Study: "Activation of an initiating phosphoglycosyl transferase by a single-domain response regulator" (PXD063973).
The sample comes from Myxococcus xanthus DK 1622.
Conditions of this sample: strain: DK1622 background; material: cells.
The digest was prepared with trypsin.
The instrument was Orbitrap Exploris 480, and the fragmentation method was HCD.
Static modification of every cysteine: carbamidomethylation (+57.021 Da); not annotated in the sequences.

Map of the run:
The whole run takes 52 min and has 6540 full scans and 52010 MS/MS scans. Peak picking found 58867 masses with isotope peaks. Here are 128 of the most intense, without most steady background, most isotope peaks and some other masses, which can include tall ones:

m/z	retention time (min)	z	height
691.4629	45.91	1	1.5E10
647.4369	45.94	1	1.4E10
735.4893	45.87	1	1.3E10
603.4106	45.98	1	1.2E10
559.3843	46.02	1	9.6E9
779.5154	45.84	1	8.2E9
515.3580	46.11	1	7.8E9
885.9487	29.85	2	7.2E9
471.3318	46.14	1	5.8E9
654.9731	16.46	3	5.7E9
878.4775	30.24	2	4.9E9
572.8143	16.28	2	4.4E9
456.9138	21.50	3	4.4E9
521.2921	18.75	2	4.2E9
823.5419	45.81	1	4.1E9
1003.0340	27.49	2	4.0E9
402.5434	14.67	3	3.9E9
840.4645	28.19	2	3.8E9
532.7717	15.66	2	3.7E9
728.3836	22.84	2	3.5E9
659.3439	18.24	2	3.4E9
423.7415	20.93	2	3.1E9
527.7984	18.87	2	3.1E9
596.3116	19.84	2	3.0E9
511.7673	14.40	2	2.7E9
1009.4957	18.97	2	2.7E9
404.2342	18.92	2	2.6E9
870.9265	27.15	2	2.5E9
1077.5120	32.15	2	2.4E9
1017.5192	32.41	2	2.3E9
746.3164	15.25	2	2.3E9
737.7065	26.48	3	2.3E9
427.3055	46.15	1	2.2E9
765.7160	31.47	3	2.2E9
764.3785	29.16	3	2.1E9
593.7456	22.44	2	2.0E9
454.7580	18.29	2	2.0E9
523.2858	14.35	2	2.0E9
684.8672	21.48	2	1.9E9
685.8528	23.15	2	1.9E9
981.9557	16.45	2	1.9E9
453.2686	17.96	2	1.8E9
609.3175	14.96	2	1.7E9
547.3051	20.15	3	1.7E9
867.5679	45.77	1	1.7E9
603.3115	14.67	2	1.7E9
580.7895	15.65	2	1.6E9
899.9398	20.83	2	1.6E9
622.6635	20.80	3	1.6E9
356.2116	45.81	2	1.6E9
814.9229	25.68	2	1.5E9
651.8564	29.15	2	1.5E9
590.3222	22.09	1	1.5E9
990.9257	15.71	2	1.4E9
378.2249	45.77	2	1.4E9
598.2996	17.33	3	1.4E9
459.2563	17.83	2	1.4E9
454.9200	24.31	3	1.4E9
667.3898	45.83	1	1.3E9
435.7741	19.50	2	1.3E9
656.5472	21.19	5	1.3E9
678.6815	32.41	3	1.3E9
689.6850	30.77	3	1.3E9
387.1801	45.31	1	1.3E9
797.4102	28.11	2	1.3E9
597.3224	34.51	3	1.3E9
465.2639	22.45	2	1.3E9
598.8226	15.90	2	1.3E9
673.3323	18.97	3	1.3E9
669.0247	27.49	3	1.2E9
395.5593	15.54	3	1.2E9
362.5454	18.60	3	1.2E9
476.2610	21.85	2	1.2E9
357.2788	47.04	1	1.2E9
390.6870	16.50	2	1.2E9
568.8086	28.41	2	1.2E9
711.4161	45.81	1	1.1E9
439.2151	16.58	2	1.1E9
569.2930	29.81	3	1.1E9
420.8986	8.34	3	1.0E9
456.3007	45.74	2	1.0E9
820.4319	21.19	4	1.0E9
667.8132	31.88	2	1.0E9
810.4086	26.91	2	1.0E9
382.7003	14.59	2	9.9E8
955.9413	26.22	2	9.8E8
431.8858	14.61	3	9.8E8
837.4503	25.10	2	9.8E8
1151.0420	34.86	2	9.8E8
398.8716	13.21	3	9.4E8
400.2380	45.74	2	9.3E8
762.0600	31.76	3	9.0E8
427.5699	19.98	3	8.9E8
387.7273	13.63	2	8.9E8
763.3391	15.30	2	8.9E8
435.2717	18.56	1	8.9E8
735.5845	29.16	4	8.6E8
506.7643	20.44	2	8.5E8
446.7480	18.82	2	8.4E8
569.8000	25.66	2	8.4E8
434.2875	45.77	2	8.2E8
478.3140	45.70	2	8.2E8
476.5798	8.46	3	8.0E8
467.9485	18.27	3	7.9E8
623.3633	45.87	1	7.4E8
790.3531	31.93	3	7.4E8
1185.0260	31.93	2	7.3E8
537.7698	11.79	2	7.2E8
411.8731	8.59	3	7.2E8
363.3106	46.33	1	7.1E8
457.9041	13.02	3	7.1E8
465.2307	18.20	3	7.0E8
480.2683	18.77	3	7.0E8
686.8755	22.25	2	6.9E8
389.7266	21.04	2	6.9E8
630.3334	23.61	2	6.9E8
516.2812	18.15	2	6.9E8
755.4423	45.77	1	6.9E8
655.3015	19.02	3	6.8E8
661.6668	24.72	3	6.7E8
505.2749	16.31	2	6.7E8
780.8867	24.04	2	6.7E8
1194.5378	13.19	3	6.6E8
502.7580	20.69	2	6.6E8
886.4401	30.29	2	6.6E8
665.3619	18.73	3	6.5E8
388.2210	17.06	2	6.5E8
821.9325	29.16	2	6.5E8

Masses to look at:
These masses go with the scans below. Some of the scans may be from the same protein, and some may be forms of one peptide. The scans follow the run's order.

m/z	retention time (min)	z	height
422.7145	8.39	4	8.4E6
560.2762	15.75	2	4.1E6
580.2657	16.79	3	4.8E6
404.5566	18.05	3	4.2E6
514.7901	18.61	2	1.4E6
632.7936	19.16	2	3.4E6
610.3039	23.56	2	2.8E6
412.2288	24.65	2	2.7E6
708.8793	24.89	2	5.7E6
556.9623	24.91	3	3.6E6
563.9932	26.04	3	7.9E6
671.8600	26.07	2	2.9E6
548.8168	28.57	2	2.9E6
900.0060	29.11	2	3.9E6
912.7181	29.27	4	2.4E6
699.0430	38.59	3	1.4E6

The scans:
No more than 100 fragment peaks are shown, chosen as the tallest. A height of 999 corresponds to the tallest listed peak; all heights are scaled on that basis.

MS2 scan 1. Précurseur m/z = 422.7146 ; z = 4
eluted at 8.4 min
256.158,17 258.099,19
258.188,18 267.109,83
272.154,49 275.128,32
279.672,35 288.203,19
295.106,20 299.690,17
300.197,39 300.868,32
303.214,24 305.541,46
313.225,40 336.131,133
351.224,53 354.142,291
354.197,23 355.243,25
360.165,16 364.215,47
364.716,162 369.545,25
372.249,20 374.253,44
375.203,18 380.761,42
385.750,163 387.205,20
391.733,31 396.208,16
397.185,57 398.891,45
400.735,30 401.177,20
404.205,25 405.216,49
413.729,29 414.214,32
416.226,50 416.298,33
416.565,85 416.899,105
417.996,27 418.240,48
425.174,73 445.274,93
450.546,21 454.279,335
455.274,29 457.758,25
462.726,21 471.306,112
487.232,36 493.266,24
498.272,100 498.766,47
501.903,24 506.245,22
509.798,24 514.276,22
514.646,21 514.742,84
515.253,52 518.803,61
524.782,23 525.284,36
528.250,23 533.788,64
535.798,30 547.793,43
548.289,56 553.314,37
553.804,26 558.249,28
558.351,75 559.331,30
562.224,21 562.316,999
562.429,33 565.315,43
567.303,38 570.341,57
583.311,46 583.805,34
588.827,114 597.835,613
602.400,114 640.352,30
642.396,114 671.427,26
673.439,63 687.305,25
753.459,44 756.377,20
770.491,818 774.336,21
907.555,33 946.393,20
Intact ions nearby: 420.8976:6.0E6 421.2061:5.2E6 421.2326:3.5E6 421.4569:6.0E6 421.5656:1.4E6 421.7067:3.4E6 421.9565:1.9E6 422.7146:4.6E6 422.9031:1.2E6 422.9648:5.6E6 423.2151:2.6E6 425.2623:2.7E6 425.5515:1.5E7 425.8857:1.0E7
Identified fragments: 303.214 [y2 +KR]; 374.253 [y3 +A]; 471.306 [y4 +P]; 279.672 [y5++ +S]; 671.427 [y6 +L]; 400.735 [y7++ +E]; 457.758 [y8++ +N]; 687.305 [b6]; 774.336 [b7 +S]; 454.279 [y4-NH3]; 391.733 [y7-H2O++]
Candidates: {"ANRTDESNELSPAKR": "90%"}
Probable second peptide in the scan: AASEHPASVLRK (3+, m/z 422.57): 416.298 [y3]; 602.400 [y5]; 673.439 [y6]; 770.491 [y7]; 907.555 [y8]

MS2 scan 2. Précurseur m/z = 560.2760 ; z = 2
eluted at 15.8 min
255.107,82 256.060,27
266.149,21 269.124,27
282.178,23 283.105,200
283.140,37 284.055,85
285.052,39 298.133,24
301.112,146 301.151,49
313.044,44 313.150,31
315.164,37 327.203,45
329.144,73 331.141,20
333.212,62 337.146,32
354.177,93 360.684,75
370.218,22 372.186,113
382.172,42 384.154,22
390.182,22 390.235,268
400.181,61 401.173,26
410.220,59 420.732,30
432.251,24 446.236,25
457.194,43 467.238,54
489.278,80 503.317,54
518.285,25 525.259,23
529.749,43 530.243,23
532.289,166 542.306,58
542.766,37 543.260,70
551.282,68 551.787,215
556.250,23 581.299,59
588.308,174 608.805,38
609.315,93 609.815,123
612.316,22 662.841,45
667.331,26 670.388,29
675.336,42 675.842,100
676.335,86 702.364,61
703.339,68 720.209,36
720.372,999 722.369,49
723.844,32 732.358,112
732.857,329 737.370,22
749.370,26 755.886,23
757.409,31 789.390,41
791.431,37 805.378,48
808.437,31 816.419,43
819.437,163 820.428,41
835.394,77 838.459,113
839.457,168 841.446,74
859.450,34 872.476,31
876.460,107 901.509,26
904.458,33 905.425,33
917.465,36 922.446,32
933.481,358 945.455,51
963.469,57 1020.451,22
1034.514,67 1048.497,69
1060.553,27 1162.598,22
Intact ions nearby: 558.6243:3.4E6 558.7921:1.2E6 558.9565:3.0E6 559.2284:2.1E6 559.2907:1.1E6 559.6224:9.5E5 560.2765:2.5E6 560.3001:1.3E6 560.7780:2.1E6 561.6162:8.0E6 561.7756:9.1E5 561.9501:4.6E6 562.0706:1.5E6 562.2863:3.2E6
Identified fragments: 333.212 [y3 +SVK]; 390.235 [y4 +G]; 503.317 [y5 +I]; 720.372 [y7 +CG]; 360.684 [y7++]; 819.437 [y8 +V]; 410.220 [y8++]; 876.460 [y9 +G]; 933.481 [y10 +G]; 467.238 [y10++]; 1048.497 [y11 +D]; 301.112 [b4]; 400.181 [b5 +V]; 702.364 [y7-H2O]; 703.339 [y7-NH3]; 859.450 [y9-NH3]; 283.105 [b4-H2O]; 382.172 [b5-H2O]; 372.186 [a5]; 315.164 [internal-GIGS]; 329.144 [internal-DGGV]; 331.141 [internal-CGI]
Candidates: {"ADGGVCGIGSVK": "99%"}

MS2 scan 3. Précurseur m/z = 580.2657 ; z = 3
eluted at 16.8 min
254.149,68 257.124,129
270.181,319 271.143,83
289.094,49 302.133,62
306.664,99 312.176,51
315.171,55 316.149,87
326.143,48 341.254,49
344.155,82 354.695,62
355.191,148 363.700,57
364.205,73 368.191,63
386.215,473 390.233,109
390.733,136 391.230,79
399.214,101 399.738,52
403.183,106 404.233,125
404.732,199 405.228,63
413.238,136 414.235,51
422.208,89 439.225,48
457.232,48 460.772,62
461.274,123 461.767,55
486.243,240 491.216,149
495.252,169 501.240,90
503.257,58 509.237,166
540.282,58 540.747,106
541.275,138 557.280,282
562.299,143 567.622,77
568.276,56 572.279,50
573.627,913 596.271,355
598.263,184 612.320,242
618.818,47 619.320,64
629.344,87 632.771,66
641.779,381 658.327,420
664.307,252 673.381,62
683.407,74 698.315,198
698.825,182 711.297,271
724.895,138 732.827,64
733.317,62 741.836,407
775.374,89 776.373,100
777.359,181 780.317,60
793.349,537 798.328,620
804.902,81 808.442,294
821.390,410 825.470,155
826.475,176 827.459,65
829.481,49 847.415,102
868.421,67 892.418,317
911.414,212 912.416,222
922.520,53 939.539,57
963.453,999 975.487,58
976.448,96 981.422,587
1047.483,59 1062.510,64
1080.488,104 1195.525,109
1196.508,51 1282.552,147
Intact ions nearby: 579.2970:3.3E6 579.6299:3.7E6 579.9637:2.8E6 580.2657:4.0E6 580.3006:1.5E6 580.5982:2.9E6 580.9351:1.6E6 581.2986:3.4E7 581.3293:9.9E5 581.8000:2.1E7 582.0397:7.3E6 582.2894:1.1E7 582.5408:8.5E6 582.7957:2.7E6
Identified fragments: 312.176 [y2 +HR]; 399.214 [y3 +S]; 486.243 [y4 +S]; 557.280 [y5 +A]; 658.327 [y6 +T]; 821.390 [y7 +Y]; 981.422 [y8 +C]; 491.216 [y8++]; 1080.488 [y9 +V]; 540.747 [y9++]; 1195.525 [y10 +D]; 598.263 [y10++]; 1282.552 [y11 +S]; 641.779 [y11++]; 698.315 [y12++ +L]; 741.836 [y13++ +S]; 777.359 [y14++ +A]; 257.124 [b4]; 344.155 [b5 +S]; 632.771 [y11-H2O++]; 732.827 [y13-H2O++]; 733.317 [y13-NH3++]; 326.143 [b5-H2O]; 439.225 [b6-H2O]; 302.133 [internal-SDV]; 316.149 [internal-LSD]; 403.183 [internal-SLSD]
Candidates: {"GGAASLSDVCYTASSHR": "99%"}
Probable second peptide in the scan: IAEACLEGAAR (2+, m/z 580.79): 503.257 [y5]; 776.373 [y7]; 847.415 [y8]; 976.448 [y9]; 1047.483 [y10]

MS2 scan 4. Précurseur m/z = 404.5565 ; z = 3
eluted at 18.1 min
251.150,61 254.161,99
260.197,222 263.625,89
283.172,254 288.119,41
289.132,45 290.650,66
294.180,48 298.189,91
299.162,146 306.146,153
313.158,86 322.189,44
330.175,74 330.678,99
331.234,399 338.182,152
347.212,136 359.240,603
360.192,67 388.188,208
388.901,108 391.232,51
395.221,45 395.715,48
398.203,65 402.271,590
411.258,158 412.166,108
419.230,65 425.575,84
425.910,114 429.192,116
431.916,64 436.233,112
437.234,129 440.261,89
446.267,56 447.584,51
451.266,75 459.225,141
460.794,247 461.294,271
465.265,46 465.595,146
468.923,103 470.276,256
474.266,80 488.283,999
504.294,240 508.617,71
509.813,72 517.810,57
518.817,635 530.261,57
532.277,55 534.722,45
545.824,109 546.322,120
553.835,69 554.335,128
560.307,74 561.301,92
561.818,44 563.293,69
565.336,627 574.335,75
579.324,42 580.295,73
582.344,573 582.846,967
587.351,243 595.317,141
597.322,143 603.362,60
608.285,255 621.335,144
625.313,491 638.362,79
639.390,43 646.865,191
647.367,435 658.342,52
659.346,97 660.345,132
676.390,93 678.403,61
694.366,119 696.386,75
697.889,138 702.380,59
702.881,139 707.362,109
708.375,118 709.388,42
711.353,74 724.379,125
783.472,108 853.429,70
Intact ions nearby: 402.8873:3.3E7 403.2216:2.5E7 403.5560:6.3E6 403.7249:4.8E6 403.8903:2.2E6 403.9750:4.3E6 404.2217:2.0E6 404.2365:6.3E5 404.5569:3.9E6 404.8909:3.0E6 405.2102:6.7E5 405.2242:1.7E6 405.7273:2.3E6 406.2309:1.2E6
Identified fragments: -
Candidates: none found

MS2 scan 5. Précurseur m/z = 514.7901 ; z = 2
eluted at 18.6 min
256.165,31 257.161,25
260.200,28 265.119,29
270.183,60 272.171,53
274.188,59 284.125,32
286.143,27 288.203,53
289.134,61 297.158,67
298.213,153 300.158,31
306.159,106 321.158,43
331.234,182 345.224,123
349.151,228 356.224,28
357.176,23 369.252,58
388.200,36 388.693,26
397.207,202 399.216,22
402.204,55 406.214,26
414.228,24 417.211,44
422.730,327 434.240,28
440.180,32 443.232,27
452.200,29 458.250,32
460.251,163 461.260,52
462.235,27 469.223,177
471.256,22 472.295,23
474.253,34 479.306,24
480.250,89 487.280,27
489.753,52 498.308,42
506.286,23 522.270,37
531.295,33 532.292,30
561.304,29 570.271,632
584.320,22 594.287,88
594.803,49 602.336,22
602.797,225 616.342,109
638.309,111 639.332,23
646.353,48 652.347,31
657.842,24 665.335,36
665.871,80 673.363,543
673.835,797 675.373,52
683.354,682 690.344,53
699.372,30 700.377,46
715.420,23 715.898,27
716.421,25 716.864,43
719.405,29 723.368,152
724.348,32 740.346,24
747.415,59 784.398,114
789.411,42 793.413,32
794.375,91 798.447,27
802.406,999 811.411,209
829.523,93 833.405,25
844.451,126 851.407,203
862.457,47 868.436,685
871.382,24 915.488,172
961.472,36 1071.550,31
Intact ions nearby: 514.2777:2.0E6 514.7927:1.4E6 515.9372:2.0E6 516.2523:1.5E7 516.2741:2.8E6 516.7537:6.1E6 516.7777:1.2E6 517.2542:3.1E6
Identified fragments: 274.188 [y2 +VR]; 345.224 [y3 +A]; 460.251 [y4 +D]; 616.342 [y6 +GV]; 673.363 [y7 +G]; 802.406 [y8 +E]; 915.488 [y9 +L]; 458.250 [y9++]; 356.224 [b3 +LLE]; 257.161 [y2-NH3]; 300.158 [y6-NH3++]; 784.398 [y8-H2O]; 357.176 [internal-LEGG]
Candidates: {"LLEGGVDAVR": "99%"}

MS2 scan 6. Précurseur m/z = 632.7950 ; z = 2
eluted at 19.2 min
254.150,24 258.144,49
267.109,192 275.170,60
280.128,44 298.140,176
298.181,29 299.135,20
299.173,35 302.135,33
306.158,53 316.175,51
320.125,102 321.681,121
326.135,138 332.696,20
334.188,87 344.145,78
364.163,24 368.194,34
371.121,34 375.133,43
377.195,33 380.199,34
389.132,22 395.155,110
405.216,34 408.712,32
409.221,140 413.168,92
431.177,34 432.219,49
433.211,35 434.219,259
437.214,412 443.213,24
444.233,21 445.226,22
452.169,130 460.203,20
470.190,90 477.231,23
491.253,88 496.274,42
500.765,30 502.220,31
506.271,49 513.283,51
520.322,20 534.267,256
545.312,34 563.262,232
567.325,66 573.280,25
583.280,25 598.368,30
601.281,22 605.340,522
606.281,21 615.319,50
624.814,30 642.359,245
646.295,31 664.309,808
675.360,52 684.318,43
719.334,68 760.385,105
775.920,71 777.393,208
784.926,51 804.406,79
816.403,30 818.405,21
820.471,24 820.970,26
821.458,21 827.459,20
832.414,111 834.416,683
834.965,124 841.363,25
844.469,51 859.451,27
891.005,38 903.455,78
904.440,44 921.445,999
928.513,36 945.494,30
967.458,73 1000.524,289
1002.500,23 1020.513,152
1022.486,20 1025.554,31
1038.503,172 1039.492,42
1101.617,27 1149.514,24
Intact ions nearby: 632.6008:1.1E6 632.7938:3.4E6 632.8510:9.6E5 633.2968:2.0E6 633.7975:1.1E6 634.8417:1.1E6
Identified fragments: 306.158 [y2 +MR]; 377.195 [y3 +A]; 434.219 [y4 +G]; 563.262 [y5 +E]; 664.309 [y6 +T]; 777.393 [y7 +L]; 834.416 [y8 +G]; 921.445 [y9 +S]; 1020.513 [y10 +V]; 344.145 [b3 +EDV]; 431.177 [b4 +S]; 601.281 [b6 +GL]; 646.295 [y6-H2O]; 380.199 [y7-H2O++]; 816.403 [y8-H2O]; 1002.500 [y10-H2O]; 326.135 [b3-H2O]; 413.168 [b4-H2O]; 470.190 [b5-H2O]; 684.318 [b7-H2O]; 258.144 [internal-SGL]; 302.135 [internal-DVS]
Candidates: {"EDVSGLTEGAMR": "99%"}

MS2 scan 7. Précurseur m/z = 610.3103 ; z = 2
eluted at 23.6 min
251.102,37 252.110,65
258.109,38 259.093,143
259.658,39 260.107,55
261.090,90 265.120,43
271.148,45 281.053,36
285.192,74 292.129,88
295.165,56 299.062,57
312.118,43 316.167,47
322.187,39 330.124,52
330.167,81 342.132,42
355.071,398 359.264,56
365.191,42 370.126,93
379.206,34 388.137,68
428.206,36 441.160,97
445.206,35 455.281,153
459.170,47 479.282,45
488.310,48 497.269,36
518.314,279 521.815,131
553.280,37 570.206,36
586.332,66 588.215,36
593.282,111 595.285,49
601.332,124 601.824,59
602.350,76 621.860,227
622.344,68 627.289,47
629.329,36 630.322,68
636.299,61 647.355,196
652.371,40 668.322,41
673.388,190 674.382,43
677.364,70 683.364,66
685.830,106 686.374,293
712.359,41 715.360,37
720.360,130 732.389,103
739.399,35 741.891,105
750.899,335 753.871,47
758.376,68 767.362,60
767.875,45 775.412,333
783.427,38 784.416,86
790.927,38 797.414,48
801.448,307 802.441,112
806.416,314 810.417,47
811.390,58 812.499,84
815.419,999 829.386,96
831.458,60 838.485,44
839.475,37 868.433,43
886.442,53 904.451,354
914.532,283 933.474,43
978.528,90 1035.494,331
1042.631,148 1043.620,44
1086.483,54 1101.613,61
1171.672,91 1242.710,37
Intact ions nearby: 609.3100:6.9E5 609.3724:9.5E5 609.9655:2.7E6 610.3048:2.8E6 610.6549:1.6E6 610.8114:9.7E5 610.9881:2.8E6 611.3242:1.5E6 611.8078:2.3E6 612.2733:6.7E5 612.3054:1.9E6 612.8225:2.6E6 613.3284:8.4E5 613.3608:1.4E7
Identified fragments: 322.187 [y2 +FR]; 518.314 [y4 +PV]; 647.355 [y5 +E]; 775.412 [y6 +Q]; 904.451 [y7 +E]; 1035.494 [y8 +M]; 316.167 [b3 +ALM]; 445.206 [b4 +E]; 629.329 [y5-H2O]; 630.322 [y5-NH3]; 758.376 [y6-NH3]; 379.206 [y6-H2O++]; 886.442 [y7-H2O]
Candidates: {"ALMEQEPVFR": "99%"}

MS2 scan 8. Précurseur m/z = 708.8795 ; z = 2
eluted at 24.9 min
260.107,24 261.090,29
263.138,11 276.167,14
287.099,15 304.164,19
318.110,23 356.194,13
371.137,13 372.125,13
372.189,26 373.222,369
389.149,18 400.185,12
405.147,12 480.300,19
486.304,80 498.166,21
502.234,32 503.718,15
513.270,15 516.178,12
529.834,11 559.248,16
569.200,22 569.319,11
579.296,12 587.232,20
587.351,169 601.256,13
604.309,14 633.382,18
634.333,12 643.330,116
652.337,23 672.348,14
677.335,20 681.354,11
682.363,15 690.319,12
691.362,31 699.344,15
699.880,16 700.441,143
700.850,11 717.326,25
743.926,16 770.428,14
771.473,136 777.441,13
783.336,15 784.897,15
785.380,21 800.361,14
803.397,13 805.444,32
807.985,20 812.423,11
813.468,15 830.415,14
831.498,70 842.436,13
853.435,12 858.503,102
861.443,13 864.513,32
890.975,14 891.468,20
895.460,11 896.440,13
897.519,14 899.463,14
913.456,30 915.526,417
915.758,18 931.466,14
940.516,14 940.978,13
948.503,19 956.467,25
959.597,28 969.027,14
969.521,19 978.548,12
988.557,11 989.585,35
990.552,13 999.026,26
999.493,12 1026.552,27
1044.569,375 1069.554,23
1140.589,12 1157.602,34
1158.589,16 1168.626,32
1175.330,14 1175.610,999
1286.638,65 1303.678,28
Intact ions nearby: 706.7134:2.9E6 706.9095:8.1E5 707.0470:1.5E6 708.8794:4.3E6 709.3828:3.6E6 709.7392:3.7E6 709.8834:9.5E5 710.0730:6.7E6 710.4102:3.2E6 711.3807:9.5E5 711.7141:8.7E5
Identified fragments: 276.167 [y2 +TR]; 373.222 [y3 +P]; 486.304 [y4 +I]; 587.351 [y5 +T]; 700.441 [y6 +L]; 771.473 [y7 +A]; 858.503 [y8 +S]; 915.526 [y9 +G]; 1044.569 [y10 +E]; 1175.610 [y11 +M]; 1303.678 [y12 +Q]; 652.337 [y12++]; 502.234 [b4]; 559.248 [b5 +G]; 717.326 [b7 +SA]; 830.415 [b8 +L]; 931.466 [b9 +T]; 356.194 [y3-NH3]; 897.519 [y9-H2O]; 1026.552 [y10-H2O]; 1157.602 [y11-H2O]; 1158.589 [y11-NH3]; 579.296 [y11-H2O++]; 1286.638 [y12-NH3]; 643.330 [y12-H2O++]; 913.456 [b9-H2O]; 699.880 [p-H2O++]; 260.107 [internal-QM]; 261.090 [internal-ME]; 318.110 [internal-MEG]; 371.137 [internal-QME-H2O]; 389.149 [internal-QME]; 405.147 [internal-MEGS]
Candidates: {"IQMEGSALTIPTR": "99%"}
Probable second peptide in the scan: GGDGILKEGEIVKGTVVQVTK (3+, m/z 709.74): 287.099 [b4]; 400.185 [b5]; 513.270 [b6]; 831.498 [y8]; 956.467 [b10]; 1069.554 [b11]; 1168.626 [b12]

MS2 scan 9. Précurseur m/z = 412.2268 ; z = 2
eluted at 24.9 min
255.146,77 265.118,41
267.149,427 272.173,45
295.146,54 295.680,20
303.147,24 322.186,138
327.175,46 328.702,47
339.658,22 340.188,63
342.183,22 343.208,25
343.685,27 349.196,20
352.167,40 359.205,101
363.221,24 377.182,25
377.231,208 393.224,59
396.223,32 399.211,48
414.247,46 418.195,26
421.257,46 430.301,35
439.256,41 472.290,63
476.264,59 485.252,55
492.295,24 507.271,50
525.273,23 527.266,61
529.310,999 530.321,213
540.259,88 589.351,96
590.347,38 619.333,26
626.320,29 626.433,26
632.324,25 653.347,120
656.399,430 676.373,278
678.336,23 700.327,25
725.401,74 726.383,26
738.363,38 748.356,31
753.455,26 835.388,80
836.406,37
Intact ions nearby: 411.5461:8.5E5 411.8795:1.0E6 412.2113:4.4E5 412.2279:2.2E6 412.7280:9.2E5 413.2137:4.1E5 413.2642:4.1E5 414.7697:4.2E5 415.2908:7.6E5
Identified fragments: 272.173 [y2 +PR]; 359.205 [y3 +S]; 472.290 [y4 +I]; 529.310 [y5 +G]; 295.146 [b2 +FF]; 352.167 [b3 +G]; 255.146 [y2-NH3]; 267.149 [a2]
Candidates: {"FFGISPR": "45%", "FFGLSPR": "45%"}
Leucine and isoleucine cannot be told apart here.

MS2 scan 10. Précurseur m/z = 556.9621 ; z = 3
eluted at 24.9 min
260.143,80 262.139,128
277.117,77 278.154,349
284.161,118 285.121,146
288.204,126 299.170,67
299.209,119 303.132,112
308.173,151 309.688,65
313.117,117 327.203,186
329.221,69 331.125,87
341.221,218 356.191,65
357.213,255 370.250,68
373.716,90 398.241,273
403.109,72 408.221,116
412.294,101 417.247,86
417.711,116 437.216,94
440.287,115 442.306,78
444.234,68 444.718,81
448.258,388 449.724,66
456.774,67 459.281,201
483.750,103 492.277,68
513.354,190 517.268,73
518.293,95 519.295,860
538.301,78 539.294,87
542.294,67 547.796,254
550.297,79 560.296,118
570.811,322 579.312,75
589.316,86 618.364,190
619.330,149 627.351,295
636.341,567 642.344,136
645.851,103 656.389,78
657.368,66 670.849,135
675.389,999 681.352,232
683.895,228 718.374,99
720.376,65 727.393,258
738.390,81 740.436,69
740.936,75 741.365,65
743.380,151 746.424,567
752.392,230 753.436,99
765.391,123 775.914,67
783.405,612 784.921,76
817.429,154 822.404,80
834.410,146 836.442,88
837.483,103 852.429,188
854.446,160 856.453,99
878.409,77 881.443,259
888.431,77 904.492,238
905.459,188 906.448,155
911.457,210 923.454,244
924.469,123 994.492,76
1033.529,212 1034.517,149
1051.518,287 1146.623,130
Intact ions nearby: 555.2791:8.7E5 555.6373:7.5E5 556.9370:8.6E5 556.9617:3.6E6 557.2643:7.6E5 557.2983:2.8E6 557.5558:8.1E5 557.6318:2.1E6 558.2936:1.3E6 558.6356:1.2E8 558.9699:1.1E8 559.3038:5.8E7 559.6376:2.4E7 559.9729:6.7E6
Identified fragments: 278.154 [y2 +MK]; 448.258 [y4 +GI]; 519.295 [y5 +A]; 618.364 [y6 +V]; 309.688 [y6++]; 675.389 [y7 +G]; 746.424 [y8 +A]; 373.716 [y8++]; 904.492 [y10 +SA]; 1033.529 [y11 +E]; 517.268 [y11++]; 1146.623 [y12 +L]; 642.344 [y13++ +H]; 670.849 [y14++ +G]; 727.393 [y15++ +L]; 262.139 [b5++]; 636.341 [b6 +L]; 765.391 [b7 +E]; 852.429 [b8 +S]; 923.454 [b9 +A]; 994.492 [b10 +A]; 1051.518 [b11 +G]; 260.143 [y2-H2O]; 444.234 [y10-NH3++]; 775.914 [y16-NH3++]; 619.330 [b6-NH3]; 834.410 [b8-H2O]; 417.711 [b8-H2O++]; 905.459 [b9-H2O]; 906.448 [b9-NH3]; 299.170 [internal-AAGV]; 308.173 [internal-LGH]; 341.221 [internal-VAGI]; 437.216 [internal-GHLE]
Candidates: {"TNLGHLESAAGVAGIMK": "99%"}

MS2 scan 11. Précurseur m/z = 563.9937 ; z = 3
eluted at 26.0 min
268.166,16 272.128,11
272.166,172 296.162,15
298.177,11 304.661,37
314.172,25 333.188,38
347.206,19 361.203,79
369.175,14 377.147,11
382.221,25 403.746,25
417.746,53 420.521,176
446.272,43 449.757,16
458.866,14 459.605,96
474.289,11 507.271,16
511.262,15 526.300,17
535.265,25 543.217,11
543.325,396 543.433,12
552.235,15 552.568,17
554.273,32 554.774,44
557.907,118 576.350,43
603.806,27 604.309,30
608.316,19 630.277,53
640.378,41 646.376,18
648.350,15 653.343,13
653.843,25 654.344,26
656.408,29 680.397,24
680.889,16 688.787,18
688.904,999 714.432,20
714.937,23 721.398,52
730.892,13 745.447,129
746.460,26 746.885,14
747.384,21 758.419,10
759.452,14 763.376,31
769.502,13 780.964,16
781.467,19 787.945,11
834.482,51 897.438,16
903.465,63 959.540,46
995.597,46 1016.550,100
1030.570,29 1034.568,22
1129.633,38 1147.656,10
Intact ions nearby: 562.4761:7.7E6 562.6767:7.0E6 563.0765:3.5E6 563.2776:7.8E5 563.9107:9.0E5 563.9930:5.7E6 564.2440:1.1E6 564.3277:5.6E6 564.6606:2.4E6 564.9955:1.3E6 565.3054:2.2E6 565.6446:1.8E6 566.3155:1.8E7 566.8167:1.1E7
Identified fragments: 333.188 [y3 +SAR]; 446.272 [y4 +L]; 543.325 [y5 +P]; 272.166 [y5++]; 656.408 [y6 +L]; 995.597 [y9 +PEL]; 576.350 [y10++ +R]; 640.378 [y11++ +Q]; 688.904 [y12++ +P]; 459.605 [y12+++]; 745.447 [y13++ +L]; 780.964 [y14++ +A]; 314.172 [b3 +EAL]; 1034.568 [b9]; 1147.656 [b10 +L]; 526.300 [y5-NH3]; 680.397 [y12-NH3++]; 296.162 [b3-H2O]; 903.465 [b8-H2O]; 1016.550 [b9-H2O]; 1129.633 [b10-H2O]; 298.177 [internal-PLS]; 382.221 [internal-PQR]; 511.262 [internal-QRPE]; 608.316 [internal-PQRPE]; 721.398 [internal-PQRPEL]; 781.467 [y14++ iso1]
Candidates: {"EALPQRPELLPLSAR": "99%"}

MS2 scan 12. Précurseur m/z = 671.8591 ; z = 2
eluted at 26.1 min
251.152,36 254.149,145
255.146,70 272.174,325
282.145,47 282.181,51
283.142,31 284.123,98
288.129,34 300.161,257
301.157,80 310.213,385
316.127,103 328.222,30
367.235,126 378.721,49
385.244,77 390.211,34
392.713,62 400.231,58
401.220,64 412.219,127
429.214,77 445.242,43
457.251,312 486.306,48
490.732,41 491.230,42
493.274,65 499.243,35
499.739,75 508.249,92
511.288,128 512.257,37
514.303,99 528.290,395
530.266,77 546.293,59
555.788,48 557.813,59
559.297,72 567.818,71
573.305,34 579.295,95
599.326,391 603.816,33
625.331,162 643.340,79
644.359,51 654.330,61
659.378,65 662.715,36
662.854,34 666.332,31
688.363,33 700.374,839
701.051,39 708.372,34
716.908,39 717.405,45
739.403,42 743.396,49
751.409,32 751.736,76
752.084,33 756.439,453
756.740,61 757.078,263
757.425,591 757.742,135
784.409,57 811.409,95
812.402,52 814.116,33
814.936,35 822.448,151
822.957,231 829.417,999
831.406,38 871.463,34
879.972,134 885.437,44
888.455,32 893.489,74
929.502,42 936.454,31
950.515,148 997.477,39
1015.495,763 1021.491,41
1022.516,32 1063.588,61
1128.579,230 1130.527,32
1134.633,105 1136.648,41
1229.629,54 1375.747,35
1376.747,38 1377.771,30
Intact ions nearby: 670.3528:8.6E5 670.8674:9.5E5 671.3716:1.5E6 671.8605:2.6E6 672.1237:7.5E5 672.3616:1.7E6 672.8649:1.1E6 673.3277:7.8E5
Identified fragments: 272.174 [y2 +PR]; 400.231 [y3 +Q]; 457.251 [y4 +G]; 528.290 [y5 +A]; 599.326 [y6 +A]; 700.374 [y7 +T]; 829.417 [y8 +E]; 1015.495 [y9 +W]; 508.249 [y9++]; 1128.579 [y10 +L]; 1229.629 [y11 +T]; 328.222 [b3 +LTL]; 514.303 [b4 +W]; 643.340 [b5 +E]; 255.146 [y2-NH3]; 811.409 [y8-H2O]; 997.477 [y9-H2O]; 499.243 [y9-H2O++]; 499.739 [y9-NH3++]; 555.788 [y10-H2O++]; 310.213 [b3-H2O]; 625.331 [b5-H2O]; 486.306 [a4]; 662.854 [p-H2O++]; 283.142 [internal-GQP]; 316.127 [internal-WE]; 401.220 [internal-TLW]; 429.214 [internal-LWE]
Candidates: {"LTLWETAAGQPR": "99%"}
Probable second peptide in the scan: ELGIPADKVNPNGGAIALGHPLGVSGAR (4+, m/z 670.87): 390.211 [y4]; 756.439 [y8]; 893.489 [y9]; 950.515 [y10]; 1134.633 [y12]

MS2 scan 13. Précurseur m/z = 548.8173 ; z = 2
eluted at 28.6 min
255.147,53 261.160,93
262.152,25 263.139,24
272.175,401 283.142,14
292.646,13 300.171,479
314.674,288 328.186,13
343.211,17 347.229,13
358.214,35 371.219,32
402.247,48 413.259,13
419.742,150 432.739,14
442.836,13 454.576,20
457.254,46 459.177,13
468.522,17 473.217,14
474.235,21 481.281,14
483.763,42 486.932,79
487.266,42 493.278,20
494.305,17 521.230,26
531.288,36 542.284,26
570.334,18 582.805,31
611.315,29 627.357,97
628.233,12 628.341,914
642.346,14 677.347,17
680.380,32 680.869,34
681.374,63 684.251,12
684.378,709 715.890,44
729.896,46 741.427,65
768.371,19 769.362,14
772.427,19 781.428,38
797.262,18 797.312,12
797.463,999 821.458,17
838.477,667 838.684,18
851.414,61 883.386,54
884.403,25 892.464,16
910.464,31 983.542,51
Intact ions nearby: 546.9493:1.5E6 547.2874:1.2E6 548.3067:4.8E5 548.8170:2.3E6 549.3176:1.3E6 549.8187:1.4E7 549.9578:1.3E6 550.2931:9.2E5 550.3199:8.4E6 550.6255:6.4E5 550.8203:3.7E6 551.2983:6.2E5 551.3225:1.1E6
Identified fragments: 272.175 [y2 +PR]; 343.211 [y3 +A]; 457.254 [y4 +N]; 570.334 [y5 +L]; 627.357 [y6 +G]; 684.378 [y7 +G]; 797.463 [y8 +L]; 983.542 [y9 +W]; 300.171 [b2 +LW]; 413.259 [b3 +L]; 255.147 [y2-NH3]; 483.763 [y9-NH3++]; 283.142 [internal-NAP]
Candidates: {"LWLGGLNAPR": "99%"}

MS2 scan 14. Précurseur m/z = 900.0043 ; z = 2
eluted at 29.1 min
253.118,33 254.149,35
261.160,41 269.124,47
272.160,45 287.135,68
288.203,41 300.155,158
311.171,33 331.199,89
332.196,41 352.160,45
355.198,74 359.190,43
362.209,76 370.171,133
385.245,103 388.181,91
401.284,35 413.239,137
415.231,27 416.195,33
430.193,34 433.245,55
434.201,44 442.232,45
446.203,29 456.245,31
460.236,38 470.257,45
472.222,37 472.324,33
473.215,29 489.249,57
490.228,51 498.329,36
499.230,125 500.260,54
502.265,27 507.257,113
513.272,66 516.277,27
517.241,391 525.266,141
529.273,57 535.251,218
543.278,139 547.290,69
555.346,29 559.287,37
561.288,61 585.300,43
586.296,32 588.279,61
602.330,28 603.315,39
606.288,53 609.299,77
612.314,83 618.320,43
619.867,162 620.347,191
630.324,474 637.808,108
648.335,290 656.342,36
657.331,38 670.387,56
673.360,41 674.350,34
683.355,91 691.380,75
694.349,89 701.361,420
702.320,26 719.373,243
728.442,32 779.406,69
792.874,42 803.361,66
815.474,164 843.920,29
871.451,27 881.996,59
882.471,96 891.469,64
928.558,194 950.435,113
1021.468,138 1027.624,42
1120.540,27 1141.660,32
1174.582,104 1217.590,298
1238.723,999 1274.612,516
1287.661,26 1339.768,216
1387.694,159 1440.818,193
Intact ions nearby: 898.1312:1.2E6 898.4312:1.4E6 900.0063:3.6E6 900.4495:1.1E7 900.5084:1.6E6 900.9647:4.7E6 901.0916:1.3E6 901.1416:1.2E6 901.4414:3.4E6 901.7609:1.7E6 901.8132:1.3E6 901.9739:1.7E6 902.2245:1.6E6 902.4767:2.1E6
Identified fragments: 288.203 [y2 +IR]; 401.284 [y3 +L]; 472.324 [y4 +A]; 728.442 [y6 +QQ]; 815.474 [y7 +S]; 928.558 [y8 +L]; 1027.624 [y9 +V]; 1141.660 [y10 +N]; 1238.723 [y11 +P]; 619.867 [y11++]; 1339.768 [y12 +T]; 670.387 [y12++]; 1440.818 [y13 +T]; 359.190 [b4]; 460.236 [b5 +T]; 561.288 [b6 +T]; 871.451 [b9 +PNV]; 442.232 [b5-H2O]; 543.278 [b6-H2O]; 331.199 [a4]; 254.149 [internal-TGL-H2O]; 272.160 [internal-TGL]; 300.155 [internal-TTP]; 311.171 [internal-PNV]; 413.239 [internal-LTTP]
Candidates: {"STGLTTPNVLSQQALIR": "99%"}

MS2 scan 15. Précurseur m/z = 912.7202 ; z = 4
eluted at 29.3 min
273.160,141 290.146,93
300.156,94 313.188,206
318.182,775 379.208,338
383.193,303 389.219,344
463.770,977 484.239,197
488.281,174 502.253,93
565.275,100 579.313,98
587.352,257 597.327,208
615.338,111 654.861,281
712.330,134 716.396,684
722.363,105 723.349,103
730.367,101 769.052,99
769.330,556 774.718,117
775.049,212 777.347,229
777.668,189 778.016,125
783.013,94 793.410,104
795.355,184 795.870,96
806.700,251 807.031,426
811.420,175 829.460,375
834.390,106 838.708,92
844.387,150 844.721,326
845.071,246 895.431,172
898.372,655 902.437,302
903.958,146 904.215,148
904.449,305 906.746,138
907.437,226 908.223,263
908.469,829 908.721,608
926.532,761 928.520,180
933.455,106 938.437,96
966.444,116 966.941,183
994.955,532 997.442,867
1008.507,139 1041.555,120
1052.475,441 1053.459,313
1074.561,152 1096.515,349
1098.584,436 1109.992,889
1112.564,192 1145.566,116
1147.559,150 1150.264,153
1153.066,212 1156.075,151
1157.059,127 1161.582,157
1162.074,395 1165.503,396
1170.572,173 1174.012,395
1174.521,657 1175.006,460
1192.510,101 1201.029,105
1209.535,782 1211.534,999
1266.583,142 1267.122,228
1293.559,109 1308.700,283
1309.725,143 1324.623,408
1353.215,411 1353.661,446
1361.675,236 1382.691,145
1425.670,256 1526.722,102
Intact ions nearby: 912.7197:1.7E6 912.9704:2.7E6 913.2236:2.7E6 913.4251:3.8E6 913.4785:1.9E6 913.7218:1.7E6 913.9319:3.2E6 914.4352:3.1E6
Identified fragments: 488.281 [y4]; 587.352 [y5 +V]; 716.396 [y6 +E]; 926.532 [y8 +PI]; 463.770 [y8++]; 1041.555 [y9 +D]; 1098.584 [y10 +G]; 1308.700 [y12 +PI]; 654.861 [y12++]; 1112.564 [y21++]; 1156.075 [y22++ +S]; 1382.691 [y26++]; 1150.264 [y33+++]; 313.188 [b3 +QAL]; 908.469 [b17++]; 1170.572 [b23++]; 1361.675 [b27++]; 597.327 [y11-H2O++]; 1147.559 [y22-NH3++]; 1161.582 [b23-H2O++]; 1162.074 [b23-NH3++]; 1267.122 [b25-NH3++]; 908.223 [p-H2O++++]; 383.193 [internal-PIGD]
Candidates: {"QALDSAGLKPEQVSYVEAHGTGTPIGDPIEVEALR": "90%"}
Probable second peptide in the scan: GLETTLDVVEGM[+15.9949]QFDR (2+, m/z 913.43): 290.146 [y2]; 300.156 [b3]; 502.253 [b5]; 565.275 [y4]; 615.338 [b6]; 730.367 [b7]; 769.330 [y6]; 898.372 [y7]; 997.442 [y8]; 1096.515 [y9]; 1211.534 [y10]; 1324.623 [y11]; 1425.670 [y12]; 1526.722 [y13]

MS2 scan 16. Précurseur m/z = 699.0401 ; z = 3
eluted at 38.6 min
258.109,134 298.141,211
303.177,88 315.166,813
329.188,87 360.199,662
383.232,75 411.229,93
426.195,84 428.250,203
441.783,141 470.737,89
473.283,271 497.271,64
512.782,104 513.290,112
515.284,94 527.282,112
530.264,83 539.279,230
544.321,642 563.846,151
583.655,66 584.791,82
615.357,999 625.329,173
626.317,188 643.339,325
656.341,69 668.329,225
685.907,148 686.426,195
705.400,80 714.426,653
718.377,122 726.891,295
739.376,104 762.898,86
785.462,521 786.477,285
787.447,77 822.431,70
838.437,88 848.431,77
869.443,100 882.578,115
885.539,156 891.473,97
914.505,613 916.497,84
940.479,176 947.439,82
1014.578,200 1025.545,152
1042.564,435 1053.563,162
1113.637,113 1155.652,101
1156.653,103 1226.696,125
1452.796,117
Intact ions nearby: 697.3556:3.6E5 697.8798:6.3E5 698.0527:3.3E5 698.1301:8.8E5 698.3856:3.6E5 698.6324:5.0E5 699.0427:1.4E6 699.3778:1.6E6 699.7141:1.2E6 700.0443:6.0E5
Identified fragments: 303.177 [y2 +QR]; 360.199 [y3 +G]; 473.283 [y4 +L]; 544.321 [y5 +A]; 615.357 [y6 +A]; 714.426 [y7 +V]; 785.462 [y8 +A]; 914.505 [y9 +E]; 1042.564 [y10 +Q]; 1155.652 [y11 +L]; 1226.696 [y12 +A]; 1452.796 [y14 +PE]; 726.891 [y14++]; 315.166 [b3 +SQV]; 428.250 [b4 +L]; 515.284 [b5 +S]; 643.339 [b7 +GA]; 869.443 [b9 +PE]; 940.479 [b10 +A]; 1053.563 [b11 +L]; 1025.545 [y10-NH3]; 512.782 [y10-H2O++]; 718.377 [y14-NH3++]; 298.141 [b3-NH3]; 411.229 [b4-NH3]; 497.271 [b5-H2O]; 625.329 [b7-H2O]; 626.317 [b7-NH3]; 258.109 [internal-QE]; 539.279 [internal-PEALQ]; 668.329 [internal-PEALQE]; 1156.653 [y11 iso1]
Candidates: {"SQVLSGAPEALQEAVAALGQR": "99%"}

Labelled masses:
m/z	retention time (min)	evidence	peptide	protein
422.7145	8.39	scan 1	ANRTDESNELSPAKR	Polyketide synthase (Q1D3S8)
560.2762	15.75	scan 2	ADGGVCGIGSVK	Polyketide synthase (Q1D3S8)
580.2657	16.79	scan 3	GGAASLSDVCYTASSHR	Polyketide synthase (Q1D3S8)
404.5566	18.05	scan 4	unassigned	-
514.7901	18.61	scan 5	LLEGGVDAVR	Polyketide synthase (Q1D3S8)
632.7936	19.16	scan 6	EDVSGLTEGAMR	Polyketide synthase (Q1D3S8)
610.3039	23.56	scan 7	ALMEQEPVFR	Polyketide synthase (Q1D3S8)
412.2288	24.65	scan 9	FFGISPR (I or L uncertain)	Polyketide synthase (Q1D3S8)
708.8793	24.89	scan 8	IQMEGSALTIPTR	Polyketide synthase (Q1D3S8)
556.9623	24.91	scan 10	TNLGHLESAAGVAGIMK	Polyketide synthase (Q1D3S8)
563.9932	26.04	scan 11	EALPQRPELLPLSAR	Polyketide synthase (Q1D3S8)
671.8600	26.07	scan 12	LTLWETAAGQPR	Polyketide synthase (Q1D3S8)
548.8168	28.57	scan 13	LWLGGLNAPR	Polyketide synthase (Q1D3S8)
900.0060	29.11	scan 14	STGLTTPNVLSQQALIR	Polyketide synthase (Q1D3S8)
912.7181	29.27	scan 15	QALDSAGLKPEQVSYVEAHGTGTPIGDPIEVEALR	Polyketide synthase (Q1D3S8)
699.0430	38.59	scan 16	SQVLSGAPEALQEAVAALGQR	Polyketide synthase (Q1D3S8)

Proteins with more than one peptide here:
- Scans 1, 2, 3, 5, 6, 7, 8, 9, 10, 11, 12, 13, 14, 15 and 16: 15 peptides of Polyketide synthase (MXAN_4527, Q1D3S8). These scans cover residues 2-16, 60-69, 79-90, 105-111, 302-353, 361-389, 412-436, 464-478, 497-513, 576-585 and 711-741 of its 5182 residues.